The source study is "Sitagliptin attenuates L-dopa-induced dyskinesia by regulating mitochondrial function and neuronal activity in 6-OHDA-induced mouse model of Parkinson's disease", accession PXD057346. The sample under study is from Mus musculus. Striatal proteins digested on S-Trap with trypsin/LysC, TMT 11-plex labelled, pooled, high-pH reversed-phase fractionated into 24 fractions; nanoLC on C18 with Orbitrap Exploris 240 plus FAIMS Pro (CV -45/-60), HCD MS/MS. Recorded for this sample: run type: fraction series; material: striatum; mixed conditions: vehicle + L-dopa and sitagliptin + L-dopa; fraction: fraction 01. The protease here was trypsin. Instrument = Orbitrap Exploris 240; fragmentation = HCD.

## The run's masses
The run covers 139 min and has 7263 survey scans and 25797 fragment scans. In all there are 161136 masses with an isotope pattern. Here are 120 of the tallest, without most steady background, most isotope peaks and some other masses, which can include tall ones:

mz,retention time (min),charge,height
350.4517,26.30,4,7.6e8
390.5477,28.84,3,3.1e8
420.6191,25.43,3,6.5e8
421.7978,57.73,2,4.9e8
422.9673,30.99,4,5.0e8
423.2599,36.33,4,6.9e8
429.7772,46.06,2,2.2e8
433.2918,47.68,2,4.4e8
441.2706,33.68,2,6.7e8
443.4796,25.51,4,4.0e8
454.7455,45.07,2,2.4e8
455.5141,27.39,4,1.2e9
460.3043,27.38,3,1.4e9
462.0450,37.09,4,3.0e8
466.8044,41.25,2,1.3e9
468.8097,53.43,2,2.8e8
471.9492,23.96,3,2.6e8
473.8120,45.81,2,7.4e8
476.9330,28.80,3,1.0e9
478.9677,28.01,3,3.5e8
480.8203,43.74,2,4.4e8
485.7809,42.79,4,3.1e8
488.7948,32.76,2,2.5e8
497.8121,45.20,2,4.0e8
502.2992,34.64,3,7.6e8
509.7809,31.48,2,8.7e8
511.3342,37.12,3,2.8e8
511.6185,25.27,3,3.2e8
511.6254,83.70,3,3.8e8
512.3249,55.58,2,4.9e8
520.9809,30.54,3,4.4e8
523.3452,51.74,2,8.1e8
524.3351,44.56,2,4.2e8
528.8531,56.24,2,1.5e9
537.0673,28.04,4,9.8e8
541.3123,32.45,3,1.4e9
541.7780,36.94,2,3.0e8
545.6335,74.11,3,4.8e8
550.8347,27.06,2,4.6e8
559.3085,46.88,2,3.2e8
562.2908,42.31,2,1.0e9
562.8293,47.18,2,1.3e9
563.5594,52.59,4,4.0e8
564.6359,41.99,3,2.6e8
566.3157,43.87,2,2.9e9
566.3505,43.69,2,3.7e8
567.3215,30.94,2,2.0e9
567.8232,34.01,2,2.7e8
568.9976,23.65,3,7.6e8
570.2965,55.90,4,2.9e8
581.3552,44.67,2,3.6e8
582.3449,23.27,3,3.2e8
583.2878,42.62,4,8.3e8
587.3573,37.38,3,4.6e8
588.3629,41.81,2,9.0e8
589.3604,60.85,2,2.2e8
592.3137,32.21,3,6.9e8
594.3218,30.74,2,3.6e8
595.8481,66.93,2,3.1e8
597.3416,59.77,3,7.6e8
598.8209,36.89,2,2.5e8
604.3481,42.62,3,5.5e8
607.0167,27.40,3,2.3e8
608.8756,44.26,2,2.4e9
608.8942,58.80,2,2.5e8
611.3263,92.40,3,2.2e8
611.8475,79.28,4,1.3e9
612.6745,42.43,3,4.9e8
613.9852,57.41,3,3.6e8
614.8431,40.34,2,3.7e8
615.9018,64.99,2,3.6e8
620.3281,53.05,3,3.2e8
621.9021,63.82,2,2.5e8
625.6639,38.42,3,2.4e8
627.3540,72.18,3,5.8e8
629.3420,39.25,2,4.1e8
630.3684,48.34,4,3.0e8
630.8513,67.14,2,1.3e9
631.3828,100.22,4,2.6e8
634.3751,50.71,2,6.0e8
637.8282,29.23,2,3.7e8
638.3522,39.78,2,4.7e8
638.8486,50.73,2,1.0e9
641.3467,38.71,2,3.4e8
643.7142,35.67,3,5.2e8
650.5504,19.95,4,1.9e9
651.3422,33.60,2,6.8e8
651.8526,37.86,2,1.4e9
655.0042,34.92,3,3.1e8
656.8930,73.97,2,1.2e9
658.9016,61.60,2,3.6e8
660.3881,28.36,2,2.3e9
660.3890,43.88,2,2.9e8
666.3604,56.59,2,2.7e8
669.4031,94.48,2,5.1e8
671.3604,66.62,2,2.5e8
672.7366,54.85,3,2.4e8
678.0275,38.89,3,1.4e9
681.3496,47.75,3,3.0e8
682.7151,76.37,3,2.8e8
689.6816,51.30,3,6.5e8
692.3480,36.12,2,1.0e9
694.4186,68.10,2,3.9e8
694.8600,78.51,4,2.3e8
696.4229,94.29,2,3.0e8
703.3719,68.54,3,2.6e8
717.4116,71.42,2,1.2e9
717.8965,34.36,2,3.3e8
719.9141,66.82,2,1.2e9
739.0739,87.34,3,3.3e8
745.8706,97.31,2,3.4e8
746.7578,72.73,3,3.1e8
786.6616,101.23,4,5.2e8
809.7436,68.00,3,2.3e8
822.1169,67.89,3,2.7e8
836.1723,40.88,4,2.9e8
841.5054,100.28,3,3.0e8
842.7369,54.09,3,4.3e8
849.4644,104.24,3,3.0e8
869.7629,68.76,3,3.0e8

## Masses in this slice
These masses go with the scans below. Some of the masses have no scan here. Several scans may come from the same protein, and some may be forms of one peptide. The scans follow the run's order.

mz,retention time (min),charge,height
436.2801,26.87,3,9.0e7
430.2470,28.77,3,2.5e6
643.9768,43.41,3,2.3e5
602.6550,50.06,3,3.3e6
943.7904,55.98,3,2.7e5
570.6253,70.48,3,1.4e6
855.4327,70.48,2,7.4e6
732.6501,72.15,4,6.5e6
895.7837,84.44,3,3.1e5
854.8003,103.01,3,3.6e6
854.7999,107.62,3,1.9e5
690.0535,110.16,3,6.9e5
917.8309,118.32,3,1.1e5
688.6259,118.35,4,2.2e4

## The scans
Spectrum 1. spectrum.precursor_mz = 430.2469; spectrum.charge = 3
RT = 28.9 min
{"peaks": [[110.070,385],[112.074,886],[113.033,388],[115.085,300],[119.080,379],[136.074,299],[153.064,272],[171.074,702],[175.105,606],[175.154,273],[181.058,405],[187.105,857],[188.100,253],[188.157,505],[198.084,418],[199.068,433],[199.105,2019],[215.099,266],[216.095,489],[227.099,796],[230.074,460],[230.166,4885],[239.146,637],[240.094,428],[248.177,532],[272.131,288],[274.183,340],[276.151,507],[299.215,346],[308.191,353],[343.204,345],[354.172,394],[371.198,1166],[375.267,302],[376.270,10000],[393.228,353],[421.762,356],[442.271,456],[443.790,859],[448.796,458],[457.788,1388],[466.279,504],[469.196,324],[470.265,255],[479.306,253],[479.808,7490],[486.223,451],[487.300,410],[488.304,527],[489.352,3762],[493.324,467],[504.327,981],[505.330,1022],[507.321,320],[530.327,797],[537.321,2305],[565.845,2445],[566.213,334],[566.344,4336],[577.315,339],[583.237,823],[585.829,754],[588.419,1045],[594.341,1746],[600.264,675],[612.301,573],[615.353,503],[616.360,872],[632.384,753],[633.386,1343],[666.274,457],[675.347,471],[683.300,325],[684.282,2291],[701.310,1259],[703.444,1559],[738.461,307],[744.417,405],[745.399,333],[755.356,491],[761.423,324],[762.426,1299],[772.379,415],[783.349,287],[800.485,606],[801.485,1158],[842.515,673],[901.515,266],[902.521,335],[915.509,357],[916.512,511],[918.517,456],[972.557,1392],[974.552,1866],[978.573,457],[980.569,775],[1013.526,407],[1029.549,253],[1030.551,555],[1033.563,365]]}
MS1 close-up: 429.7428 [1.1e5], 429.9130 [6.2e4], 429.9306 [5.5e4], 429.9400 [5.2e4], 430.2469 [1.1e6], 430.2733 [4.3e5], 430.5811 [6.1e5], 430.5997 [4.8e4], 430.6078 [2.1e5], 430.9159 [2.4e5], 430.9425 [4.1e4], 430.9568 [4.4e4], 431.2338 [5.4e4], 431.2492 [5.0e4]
Candidate: TNDVRDVIK(+229.16) (almost certain)
Source protein: ATPase WRNIP1 (Wrnip1, Q91XU0)
Marked peaks: {"y1": 376.270, "y2": 489.352, "y3": 588.419, "y4": 703.444, "y6++": 479.808, "y7++": 537.321, "y8++": 594.341, "b2": 216.095, "b6": 701.310, "y5-NH3": 842.515, "y5-NH3++": 421.762, "y8-NH3++": 585.829, "b2-H2O": 198.084, "b2-NH3": 199.068, "b6-H2O": 683.300, "b6-NH3": 684.282, "b7-NH3": 783.349, "a2": 188.100, "int(DVR)": 371.198, "int(VRDV)": 470.265, "int(DVRD)": 486.223, "whole tag": 230.166}

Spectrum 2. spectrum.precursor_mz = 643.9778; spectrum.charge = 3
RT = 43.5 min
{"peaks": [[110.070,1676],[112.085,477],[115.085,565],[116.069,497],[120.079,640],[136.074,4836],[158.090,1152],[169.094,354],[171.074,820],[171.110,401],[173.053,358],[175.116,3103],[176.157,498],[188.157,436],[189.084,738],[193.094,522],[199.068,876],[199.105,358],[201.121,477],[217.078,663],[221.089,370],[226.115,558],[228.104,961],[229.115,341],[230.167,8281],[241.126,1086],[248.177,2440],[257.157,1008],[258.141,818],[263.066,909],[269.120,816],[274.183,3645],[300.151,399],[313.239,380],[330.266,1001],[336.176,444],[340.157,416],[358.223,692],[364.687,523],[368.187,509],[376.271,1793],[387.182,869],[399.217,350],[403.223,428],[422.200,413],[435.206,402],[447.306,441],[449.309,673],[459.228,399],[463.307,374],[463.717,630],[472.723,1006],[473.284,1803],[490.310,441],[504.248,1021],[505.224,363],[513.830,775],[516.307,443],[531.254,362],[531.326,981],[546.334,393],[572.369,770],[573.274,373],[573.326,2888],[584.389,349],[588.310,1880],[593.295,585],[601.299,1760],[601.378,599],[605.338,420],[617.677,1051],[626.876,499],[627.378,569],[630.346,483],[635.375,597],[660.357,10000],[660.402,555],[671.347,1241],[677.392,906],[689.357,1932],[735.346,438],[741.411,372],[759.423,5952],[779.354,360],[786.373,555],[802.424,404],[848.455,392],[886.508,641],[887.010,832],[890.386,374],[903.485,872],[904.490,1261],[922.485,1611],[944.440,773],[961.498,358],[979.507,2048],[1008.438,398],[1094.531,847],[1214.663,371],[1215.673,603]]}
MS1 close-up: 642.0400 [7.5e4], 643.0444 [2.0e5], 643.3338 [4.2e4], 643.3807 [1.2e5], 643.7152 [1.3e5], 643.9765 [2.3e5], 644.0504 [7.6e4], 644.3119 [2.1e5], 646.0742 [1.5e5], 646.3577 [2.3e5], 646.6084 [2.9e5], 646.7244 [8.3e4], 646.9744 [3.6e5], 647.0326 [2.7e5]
Candidate: TDK(+229.16)DM(+15.99)DGYVSGLEVR (almost certain)
Source protein: Epidermal growth factor receptor substrate 15 (Eps15, P42567)
Marked peaks: {"y1": 175.116, "y2": 274.183, "y3": 403.223, "y4": 516.307, "y5": 573.326, "y6": 660.357, "y7": 759.423, "y8": 922.485, "y9": 979.507, "y10": 1094.531, "b2": 217.078, "b4": 689.357, "b7": 1008.438, "y1-NH3": 158.090, "y2-NH3": 257.157, "y7-H2O": 741.411, "y9-H2O": 961.498, "b2-H2O": 199.068, "b4-H2O": 671.347, "b4-H2O++": 336.176, "b7-CH4SO": 944.440, "a2": 189.084, "a3": 546.334, "int(GL)": 171.110, "int(DG)": 173.053, "int(GY-CO)": 193.094, "int(EV-CO)": 201.121, "int(GY)": 221.089, "int(EV)": 229.115, "int(SGL)": 258.141, "int(DM(+15.99))": 263.066, "int(GLE)": 300.151, "int(SGLE)": 387.182, "int(GLEV)": 399.217, "int(DK(+229.16))": 473.284, "int(DK(+229.16)D)": 588.310, "int(DK(+229.16)DM(+15.99))": 735.346, "R-NH3 immonium": 112.085, "Y immonium": 136.074, "whole tag": 230.167}

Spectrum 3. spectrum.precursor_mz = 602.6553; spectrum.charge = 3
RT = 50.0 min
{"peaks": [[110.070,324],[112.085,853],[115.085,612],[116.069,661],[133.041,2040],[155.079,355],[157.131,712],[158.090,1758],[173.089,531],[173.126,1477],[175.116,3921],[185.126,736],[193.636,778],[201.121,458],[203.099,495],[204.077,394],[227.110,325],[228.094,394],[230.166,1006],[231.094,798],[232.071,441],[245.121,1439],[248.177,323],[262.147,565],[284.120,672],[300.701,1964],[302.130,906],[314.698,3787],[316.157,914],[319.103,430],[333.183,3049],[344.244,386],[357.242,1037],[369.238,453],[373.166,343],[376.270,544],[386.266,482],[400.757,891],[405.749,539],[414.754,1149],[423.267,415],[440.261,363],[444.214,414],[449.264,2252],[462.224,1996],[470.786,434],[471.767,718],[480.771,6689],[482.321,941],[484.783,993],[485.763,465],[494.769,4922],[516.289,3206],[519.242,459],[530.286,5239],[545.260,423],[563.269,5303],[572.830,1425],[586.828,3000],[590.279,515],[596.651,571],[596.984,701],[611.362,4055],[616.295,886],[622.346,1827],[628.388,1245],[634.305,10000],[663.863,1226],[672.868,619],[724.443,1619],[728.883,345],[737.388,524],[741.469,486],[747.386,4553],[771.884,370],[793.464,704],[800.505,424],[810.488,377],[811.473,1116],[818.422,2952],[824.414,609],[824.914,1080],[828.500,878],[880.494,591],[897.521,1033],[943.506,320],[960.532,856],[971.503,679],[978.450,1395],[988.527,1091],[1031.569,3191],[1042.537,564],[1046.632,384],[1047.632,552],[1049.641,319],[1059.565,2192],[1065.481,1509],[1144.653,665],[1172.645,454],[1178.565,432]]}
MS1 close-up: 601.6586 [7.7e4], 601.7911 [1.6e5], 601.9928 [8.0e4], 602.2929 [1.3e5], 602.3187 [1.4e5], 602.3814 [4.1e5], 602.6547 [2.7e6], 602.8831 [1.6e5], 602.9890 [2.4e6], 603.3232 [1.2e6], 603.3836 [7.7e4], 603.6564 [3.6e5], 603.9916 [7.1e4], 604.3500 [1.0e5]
Candidate: (+229.16)-RIEISC(+57.02)ALATEASR (almost certain)
Source protein: Pleckstrin homology domain-containing family A member 6 (Plekha6, Q7TQG1)
Marked peaks: {"y1": 175.116, "y2": 262.147, "y3": 333.183, "y4": 462.224, "y5": 563.269, "y6": 634.305, "y7": 747.386, "y8": 818.422, "y9": 978.450, "y10": 1065.481, "y11": 1178.565, "b1": 386.266, "b1++": 193.636, "b3": 628.388, "b3++": 314.698, "b4": 741.469, "b5": 828.500, "b5++": 414.754, "b6": 988.527, "b6++": 494.769, "b7": 1059.565, "b7++": 530.286, "b8": 1172.645, "b8++": 586.828, "b9++": 622.346, "b10++": 672.868, "b11++": 737.388, "y1-NH3": 158.090, "y2-NH3": 245.121, "y3-NH3": 316.157, "y4-H2O": 444.214, "y5-H2O": 545.260, "y6-H2O": 616.295, "b2-NH3": 482.321, "b3-NH3": 611.362, "b4-NH3": 724.443, "b5-H2O": 810.488, "b5-NH3": 811.473, "b5-H2O++": 405.749, "b6-NH3": 971.503, "b6-H2O++": 485.763, "b7-NH3": 1042.537, "b10-H2O++": 663.863, "a5": 800.505, "a6": 960.532, "a7": 1031.569, "a8": 1144.653, "parent-H2O+++": 596.651, "int(AT-H2O)": 155.079, "int(AL-CO)": 157.131, "int(AT)": 173.089, "int(IS-CO)": 173.126, "int(AL)": 185.126, "int(IS)": 201.121, "int(TE-CO)": 203.099, "int(C(+57.02)A-CO)": 204.077, "int(TE)": 231.094, "int(C(+57.02)A)": 232.071, "int(ATE-H2O)": 284.120, "int(ATE)": 302.130, "int(SC(+57.02)A)": 319.103, "int(ATEA)": 373.166, "R-NH3 immonium": 112.085, "C(cam) immonium": 133.041, "whole tag": 230.166, "parent-H2O+++ iso1": 596.984}

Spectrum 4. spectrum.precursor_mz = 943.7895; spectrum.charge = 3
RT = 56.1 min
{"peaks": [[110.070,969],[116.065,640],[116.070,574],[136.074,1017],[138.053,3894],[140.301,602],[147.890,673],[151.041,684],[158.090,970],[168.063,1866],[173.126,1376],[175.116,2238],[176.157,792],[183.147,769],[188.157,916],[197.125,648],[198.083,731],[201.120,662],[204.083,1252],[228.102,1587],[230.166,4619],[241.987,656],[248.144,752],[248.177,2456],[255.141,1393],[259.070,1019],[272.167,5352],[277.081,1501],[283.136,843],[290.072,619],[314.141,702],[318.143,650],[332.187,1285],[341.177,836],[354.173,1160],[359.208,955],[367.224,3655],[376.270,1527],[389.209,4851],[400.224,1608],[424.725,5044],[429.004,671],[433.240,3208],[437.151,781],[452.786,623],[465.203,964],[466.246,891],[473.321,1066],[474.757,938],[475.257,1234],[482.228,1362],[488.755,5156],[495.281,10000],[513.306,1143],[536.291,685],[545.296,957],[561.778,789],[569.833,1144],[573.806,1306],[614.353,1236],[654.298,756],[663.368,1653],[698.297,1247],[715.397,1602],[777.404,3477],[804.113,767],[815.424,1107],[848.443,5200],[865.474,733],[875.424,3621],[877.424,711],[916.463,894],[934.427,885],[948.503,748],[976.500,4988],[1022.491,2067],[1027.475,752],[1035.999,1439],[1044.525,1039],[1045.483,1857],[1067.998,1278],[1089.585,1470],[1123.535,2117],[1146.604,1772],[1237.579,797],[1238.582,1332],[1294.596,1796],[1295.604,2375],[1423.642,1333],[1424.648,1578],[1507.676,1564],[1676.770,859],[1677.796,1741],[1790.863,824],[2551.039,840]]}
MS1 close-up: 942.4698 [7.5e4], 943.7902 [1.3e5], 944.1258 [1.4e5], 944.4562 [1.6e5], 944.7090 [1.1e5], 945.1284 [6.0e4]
Candidate: (+229.16)-HQPANAQIGLM(+15.99)EGNTFC(+57.02)TTLQPR (almost certain)
Source protein: Transformation/transcription domain-associated protein (Trrap, Q80YV3)
Marked peaks: {"y1": 175.116, "y2": 272.167, "y3": 400.224, "y4": 513.306, "y5": 614.353, "y6": 715.397, "y7": 875.424, "y8": 1022.491, "y9": 1123.535, "y10": 1237.579, "y11": 1294.596, "y12": 1423.642, "b1": 367.224, "b2": 495.281, "b2++": 248.144, "b4": 663.368, "b4++": 332.187, "b5": 777.404, "b5++": 389.209, "b6": 848.443, "b6++": 424.725, "b7": 976.500, "b7++": 488.755, "b8": 1089.585, "b8++": 545.296, "b9": 1146.604, "b9++": 573.806, "y1-NH3": 158.090, "y2-NH3": 255.141, "y15-CH4SO": 1676.770, "b8-H2O++": 536.291, "a7": 948.503, "int(M(+15.99)E-H2O)": 259.070, "int(M(+15.99)E)": 277.081, "int(PAN)": 283.136, "int(NAQ)": 314.141, "int(GLM(+15.99))": 318.143, "int(PANA)": 354.173, "int(PANAQ)": 482.228, "H immonium": 110.070, "whole tag": 230.166, "y11 iso1": 1295.604, "y12 iso1": 1424.648}

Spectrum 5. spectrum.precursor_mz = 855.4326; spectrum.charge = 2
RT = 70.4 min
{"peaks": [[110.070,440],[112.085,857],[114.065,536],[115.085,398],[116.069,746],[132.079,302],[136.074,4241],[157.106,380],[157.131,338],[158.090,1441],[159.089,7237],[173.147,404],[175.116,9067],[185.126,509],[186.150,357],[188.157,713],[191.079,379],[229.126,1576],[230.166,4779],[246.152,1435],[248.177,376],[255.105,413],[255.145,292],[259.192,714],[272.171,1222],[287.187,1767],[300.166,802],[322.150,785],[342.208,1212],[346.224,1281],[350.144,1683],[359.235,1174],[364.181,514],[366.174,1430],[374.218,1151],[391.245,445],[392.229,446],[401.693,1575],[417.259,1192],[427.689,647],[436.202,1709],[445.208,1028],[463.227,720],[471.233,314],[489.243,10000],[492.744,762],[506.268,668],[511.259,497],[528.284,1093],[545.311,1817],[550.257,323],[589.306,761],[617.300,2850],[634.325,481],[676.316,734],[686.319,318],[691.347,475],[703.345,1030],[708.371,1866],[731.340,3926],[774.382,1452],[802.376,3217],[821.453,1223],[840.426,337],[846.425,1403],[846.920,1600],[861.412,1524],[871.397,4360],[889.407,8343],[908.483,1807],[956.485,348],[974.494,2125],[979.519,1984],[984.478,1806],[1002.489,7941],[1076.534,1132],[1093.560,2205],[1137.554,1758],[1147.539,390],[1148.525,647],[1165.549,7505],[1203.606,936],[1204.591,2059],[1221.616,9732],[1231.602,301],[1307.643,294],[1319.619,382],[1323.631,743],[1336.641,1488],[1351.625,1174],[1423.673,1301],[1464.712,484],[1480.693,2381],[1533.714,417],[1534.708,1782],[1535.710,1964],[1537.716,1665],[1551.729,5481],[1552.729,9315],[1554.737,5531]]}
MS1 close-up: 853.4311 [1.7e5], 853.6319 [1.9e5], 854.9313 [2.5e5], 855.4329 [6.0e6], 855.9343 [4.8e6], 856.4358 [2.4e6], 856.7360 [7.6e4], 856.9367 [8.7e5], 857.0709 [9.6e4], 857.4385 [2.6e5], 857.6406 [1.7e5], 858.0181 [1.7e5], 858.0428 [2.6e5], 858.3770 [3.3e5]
Candidate: (+229.16)-GSDQNASLYWLAR (almost certain)
Source protein: ATPase WRNIP1 (Wrnip1, Q91XU0)
Marked peaks: {"y1": 175.116, "y2": 246.152, "y3": 359.235, "y4": 545.311, "y5": 708.371, "y6": 821.453, "y7": 908.483, "y8": 979.519, "y9": 1093.560, "y10": 1221.616, "y11": 1336.641, "y12": 1423.673, "b1": 287.187, "b2": 374.218, "b3": 489.243, "b4": 617.300, "b5": 731.340, "b6": 802.376, "b7": 889.407, "b8": 1002.489, "b9": 1165.549, "b10": 1351.625, "b11": 1464.712, "y1-H2O": 157.106, "y1-NH3": 158.090, "y2-NH3": 229.126, "y3-NH3": 342.208, "y4-NH3": 528.284, "y5-NH3": 691.347, "y9-NH3": 1076.534, "y10-H2O": 1203.606, "y10-NH3": 1204.591, "y11-NH3": 1319.619, "b3-H2O": 471.233, "b7-H2O": 871.397, "b8-H2O": 984.478, "b9-H2O": 1147.539, "b9-NH3": 1148.525, "a1": 259.192, "a2": 346.224, "a4": 589.306, "a5": 703.345, "a6": 774.382, "a7": 861.412, "a8": 974.494, "a9": 1137.554, "a10": 1323.631, "parent-H2O++": 846.425, "parent-NH3++": 846.920, "int(LA-CO)": 157.131, "int(LA)": 185.126, "int(WL-CO)": 272.171, "int(WL)": 300.166, "int(YW-CO)": 322.150, "int(YW)": 350.144, "int(SLY)": 364.181, "int(LYW)": 463.227, "int(SLYW)": 550.257, "R-NH3 immonium": 112.085, "Y immonium": 136.074, "W immonium": 159.089, "whole tag": 230.166}

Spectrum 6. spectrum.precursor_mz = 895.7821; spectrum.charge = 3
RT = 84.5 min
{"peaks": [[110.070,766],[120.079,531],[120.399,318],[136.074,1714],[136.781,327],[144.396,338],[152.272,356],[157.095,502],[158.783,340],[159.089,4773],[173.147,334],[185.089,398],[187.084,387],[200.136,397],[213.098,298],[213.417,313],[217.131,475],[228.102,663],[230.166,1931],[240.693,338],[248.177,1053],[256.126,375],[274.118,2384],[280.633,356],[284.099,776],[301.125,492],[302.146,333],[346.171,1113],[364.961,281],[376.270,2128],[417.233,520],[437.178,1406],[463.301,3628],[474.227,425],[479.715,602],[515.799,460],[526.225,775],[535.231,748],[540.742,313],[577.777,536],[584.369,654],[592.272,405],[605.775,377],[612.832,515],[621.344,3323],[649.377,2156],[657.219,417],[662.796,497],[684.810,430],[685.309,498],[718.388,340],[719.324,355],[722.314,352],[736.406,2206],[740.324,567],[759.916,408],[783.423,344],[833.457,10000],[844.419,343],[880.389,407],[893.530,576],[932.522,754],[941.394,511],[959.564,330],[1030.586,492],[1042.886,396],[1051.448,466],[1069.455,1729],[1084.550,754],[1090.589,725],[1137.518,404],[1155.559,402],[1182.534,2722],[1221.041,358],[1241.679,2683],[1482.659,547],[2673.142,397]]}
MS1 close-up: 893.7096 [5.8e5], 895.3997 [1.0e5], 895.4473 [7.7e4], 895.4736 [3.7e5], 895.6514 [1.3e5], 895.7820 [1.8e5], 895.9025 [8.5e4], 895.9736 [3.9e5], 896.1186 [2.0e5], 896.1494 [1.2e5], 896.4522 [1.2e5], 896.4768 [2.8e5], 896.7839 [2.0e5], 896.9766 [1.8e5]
Candidate: TGPFAEHSNQLWNISAVPSWSK(+229.16) (almost certain)
Source protein: Serine/threonine-protein phosphatase 2A activator (Ptpa, P58389)
Marked peaks: {"y1": 376.270, "y2": 463.301, "y3": 649.377, "y4": 736.406, "y5": 833.457, "y5++": 417.233, "y6": 932.522, "y8": 1090.589, "b3": 256.126, "b5": 474.227, "b7": 740.324, "b9": 941.394, "b10": 1069.455, "b10++": 535.231, "b11": 1182.534, "b12++": 684.810, "b13": 1482.659, "y4-H2O": 718.388, "b7-H2O": 722.314, "b10-H2O": 1051.448, "b10-H2O++": 526.225, "int(PS-CO)": 157.095, "int(PS)": 185.089, "int(WN)": 301.125, "int(GPF)": 302.146, "H immonium": 110.070, "F immonium": 120.079, "W immonium": 159.089, "whole tag": 230.166, "b12++ iso1": 685.309}

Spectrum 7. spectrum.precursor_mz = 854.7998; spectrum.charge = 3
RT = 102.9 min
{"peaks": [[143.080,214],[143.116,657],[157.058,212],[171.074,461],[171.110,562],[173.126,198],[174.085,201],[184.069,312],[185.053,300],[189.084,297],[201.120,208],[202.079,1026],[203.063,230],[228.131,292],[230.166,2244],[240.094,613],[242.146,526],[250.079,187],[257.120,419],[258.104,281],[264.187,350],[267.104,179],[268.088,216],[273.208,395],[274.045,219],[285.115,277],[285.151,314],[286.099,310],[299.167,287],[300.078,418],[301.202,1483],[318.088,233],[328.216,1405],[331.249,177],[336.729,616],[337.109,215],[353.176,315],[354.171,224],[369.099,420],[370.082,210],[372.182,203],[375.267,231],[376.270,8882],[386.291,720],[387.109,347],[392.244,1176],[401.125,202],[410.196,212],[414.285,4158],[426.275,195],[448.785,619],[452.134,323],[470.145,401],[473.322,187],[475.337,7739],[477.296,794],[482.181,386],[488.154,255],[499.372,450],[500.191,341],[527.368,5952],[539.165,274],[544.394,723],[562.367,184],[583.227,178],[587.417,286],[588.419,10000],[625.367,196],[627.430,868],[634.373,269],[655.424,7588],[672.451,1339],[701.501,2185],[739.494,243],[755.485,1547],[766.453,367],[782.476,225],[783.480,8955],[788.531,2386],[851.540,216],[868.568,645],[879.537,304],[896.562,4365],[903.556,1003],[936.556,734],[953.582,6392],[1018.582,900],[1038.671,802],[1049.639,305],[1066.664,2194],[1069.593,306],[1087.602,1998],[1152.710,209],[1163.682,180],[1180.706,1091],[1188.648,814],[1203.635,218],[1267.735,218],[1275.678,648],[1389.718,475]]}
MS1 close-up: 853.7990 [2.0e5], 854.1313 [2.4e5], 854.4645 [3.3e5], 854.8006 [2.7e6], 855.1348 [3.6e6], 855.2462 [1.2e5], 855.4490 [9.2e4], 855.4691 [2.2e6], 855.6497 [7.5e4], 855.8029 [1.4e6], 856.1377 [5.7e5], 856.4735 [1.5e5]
Candidate: (+229.16)-IAALNALAAC(+57.02)NYLPQ(+0.98)SREK(+229.16) (less likely); or (+229.16)-IAALNALAAC(+57.02)NYLPQSREK(+229.16) as its M+1 isotope (less likely)
Source protein: Transformation/transcription domain-associated protein (Trrap, Q80YV3), if the peptide is right
Marked peaks, assuming the first: {"y1": 376.270, "b2": 414.285, "b6": 783.480, "b7": 896.562, "b6-NH3": 766.453, "b7-NH3": 879.537, "a2": 386.291, "a6": 755.485, "a7": 868.568, "int(ALN)": 299.167, "whole tag": 230.166}

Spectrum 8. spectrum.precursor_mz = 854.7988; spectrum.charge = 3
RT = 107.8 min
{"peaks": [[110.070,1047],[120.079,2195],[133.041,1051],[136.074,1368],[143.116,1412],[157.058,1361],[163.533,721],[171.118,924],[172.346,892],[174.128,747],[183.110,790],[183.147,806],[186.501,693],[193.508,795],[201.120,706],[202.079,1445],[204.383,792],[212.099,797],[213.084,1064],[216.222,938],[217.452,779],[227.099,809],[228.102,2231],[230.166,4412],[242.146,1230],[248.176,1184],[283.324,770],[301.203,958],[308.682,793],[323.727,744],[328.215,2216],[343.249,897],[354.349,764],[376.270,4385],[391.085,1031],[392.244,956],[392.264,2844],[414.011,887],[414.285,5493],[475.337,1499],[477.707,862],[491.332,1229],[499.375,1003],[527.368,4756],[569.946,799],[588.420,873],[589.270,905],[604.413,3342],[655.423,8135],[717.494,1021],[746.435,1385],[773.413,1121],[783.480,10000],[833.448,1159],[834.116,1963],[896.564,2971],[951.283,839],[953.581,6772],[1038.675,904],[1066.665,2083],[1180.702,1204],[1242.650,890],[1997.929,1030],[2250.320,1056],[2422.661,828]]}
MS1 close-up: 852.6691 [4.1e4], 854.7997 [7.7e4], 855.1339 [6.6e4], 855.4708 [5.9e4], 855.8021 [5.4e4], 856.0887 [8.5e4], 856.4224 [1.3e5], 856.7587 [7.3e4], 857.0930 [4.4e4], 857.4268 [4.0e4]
Candidate: (+229.16)-IAALNALAAC(+57.02)N(+0.98)YLPQSREK(+229.16) (less likely); or (+229.16)-IAALNALAAC(+57.02)NYLPQ(+0.98)SREK(+229.16) (less likely); or (+229.16)-IAALNALAAC(+57.02)NYLPQSREK(+229.16) as its M+1 isotope (less likely)
Source protein: Transformation/transcription domain-associated protein (Trrap, Q80YV3), if the peptide is right
Marked peaks, assuming the first: {"y1": 376.270, "b1": 343.249, "b2": 414.285, "b6": 783.480, "b7": 896.564, "C(cam) immonium": 133.041, "Y immonium": 136.074, "whole tag": 230.166}

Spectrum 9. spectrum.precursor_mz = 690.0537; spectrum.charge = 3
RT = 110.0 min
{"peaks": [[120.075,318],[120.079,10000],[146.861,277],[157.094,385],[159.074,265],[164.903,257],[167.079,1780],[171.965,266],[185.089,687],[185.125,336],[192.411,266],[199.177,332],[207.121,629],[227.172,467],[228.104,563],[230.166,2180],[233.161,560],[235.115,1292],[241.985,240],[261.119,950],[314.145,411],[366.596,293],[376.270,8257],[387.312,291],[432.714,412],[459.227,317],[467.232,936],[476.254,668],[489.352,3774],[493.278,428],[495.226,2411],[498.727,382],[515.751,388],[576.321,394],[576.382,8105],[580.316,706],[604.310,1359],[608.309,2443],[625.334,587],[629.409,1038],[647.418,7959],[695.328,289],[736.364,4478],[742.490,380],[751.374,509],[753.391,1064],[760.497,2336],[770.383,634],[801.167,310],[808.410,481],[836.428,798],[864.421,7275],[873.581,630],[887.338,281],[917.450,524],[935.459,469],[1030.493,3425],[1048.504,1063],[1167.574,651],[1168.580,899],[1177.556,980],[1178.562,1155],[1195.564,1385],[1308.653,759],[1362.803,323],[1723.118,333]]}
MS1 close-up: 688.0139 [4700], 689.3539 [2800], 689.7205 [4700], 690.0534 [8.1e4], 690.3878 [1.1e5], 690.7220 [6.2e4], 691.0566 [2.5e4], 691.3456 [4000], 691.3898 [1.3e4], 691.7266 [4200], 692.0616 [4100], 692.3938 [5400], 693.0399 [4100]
Candidate: (+42.01)-AFPHLQQPSFLLASLK(+229.16) (almost certain)
Source protein: Sphingomyelin phosphodiesterase 4 (Smpd4, Q6ZPR5)
Marked peaks: {"y1": 376.270, "y2": 489.352, "y3": 576.382, "y4": 647.418, "y5": 760.497, "y6": 873.581, "b2": 261.119, "b4": 495.226, "b5": 608.309, "b6": 736.364, "b7": 864.421, "b7++": 432.714, "b9": 1048.504, "b10": 1195.564, "b11": 1308.653, "y4-H2O": 629.409, "y5-H2O": 742.490, "b9-H2O": 1030.493, "b9-H2O++": 515.751, "b10-H2O": 1177.556, "a4": 467.232, "a5": 580.316, "a7": 836.428, "a10": 1167.574, "int(PS-CO)": 157.094, "int(AS)": 159.074, "int(PS-H2O)": 167.079, "int(PS)": 185.089, "int(LA)": 185.125, "int(LL-CO)": 199.177, "int(PH-CO)": 207.121, "int(LL)": 227.172, "int(PH)": 235.115, "int(PHLQ)": 476.254, "int(PHLQQ)": 604.310, "F immonium": 120.079, "whole tag": 230.166, "a10 iso1": 1168.580, "b10-H2O iso1": 1178.562}

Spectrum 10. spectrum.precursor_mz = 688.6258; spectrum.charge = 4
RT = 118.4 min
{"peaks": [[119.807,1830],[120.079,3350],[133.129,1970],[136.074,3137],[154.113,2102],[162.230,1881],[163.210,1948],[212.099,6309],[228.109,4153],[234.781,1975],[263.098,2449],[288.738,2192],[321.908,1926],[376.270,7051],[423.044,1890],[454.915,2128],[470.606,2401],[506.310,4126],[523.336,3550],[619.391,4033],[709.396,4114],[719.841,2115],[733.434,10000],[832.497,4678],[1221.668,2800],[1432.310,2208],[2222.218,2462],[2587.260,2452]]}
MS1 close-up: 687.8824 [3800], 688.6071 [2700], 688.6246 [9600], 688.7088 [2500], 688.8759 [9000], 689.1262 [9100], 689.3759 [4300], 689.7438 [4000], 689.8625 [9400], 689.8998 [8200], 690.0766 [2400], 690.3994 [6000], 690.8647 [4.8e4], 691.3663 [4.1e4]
Candidate: (+229.16)-YILNVTPNLPNLFENAGEFK(+229.16) (highly likely)
Source protein: Dual specificity protein phosphatase 6 (Dusp6, Q9DBB1)
Marked peaks: {"y1": 376.270, "y2": 523.336, "y4": 709.396, "b2": 506.310, "b3": 619.391, "b4": 733.434, "b5": 832.497, "int(PN)": 212.099, "F immonium": 120.079, "Y immonium": 136.074}

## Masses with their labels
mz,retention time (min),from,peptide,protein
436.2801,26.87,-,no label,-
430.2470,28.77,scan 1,TNDVRDVIK(+229.16),Wrnip1
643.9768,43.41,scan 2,TDK(+229.16)DM(+15.99)DGYVSGLEVR,Eps15
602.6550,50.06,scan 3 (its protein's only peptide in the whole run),(+229.16)-RIEISC(+57.02)ALATEASR,Plekha6 (rests on one peptide)
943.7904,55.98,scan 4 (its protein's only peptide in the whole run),(+229.16)-HQPANAQIGLM(+15.99)EGNTFC(+57.02)TTLQPR,Trrap (rests on one peptide)
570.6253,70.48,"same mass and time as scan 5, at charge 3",(+229.16)-GSDQNASLYWLAR,Wrnip1
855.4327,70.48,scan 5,(+229.16)-GSDQNASLYWLAR,Wrnip1
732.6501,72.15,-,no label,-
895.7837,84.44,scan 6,TGPFAEHSNQLWNISAVPSWSK(+229.16),Ptpa
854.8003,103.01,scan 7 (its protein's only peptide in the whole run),(+229.16)-IAALNALAAC(+57.02)NYLPQ(+0.98)SREK(+229.16) (only a guess),"Trrap, if the peptide is right (rests on one peptide)"
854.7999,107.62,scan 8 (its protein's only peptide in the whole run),(+229.16)-IAALNALAAC(+57.02)N(+0.98)YLPQSREK(+229.16) (only a guess),"Trrap, if the peptide is right (rests on one peptide)"
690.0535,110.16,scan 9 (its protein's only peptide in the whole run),(+42.01)-AFPHLQQPSFLLASLK(+229.16),Smpd4 (rests on one peptide)
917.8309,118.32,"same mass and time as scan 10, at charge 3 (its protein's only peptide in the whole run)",(+229.16)-YILNVTPNLPNLFENAGEFK(+229.16),Dusp6 (rests on one peptide)
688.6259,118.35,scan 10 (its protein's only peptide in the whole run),(+229.16)-YILNVTPNLPNLFENAGEFK(+229.16),Dusp6 (rests on one peptide)

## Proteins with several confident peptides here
- Scans 1 and 5: 2 peptides of ATPase WRNIP1 (Wrnip1, Q91XU0). These scans cover residues 297-305 and 507-519 of its 660 residues.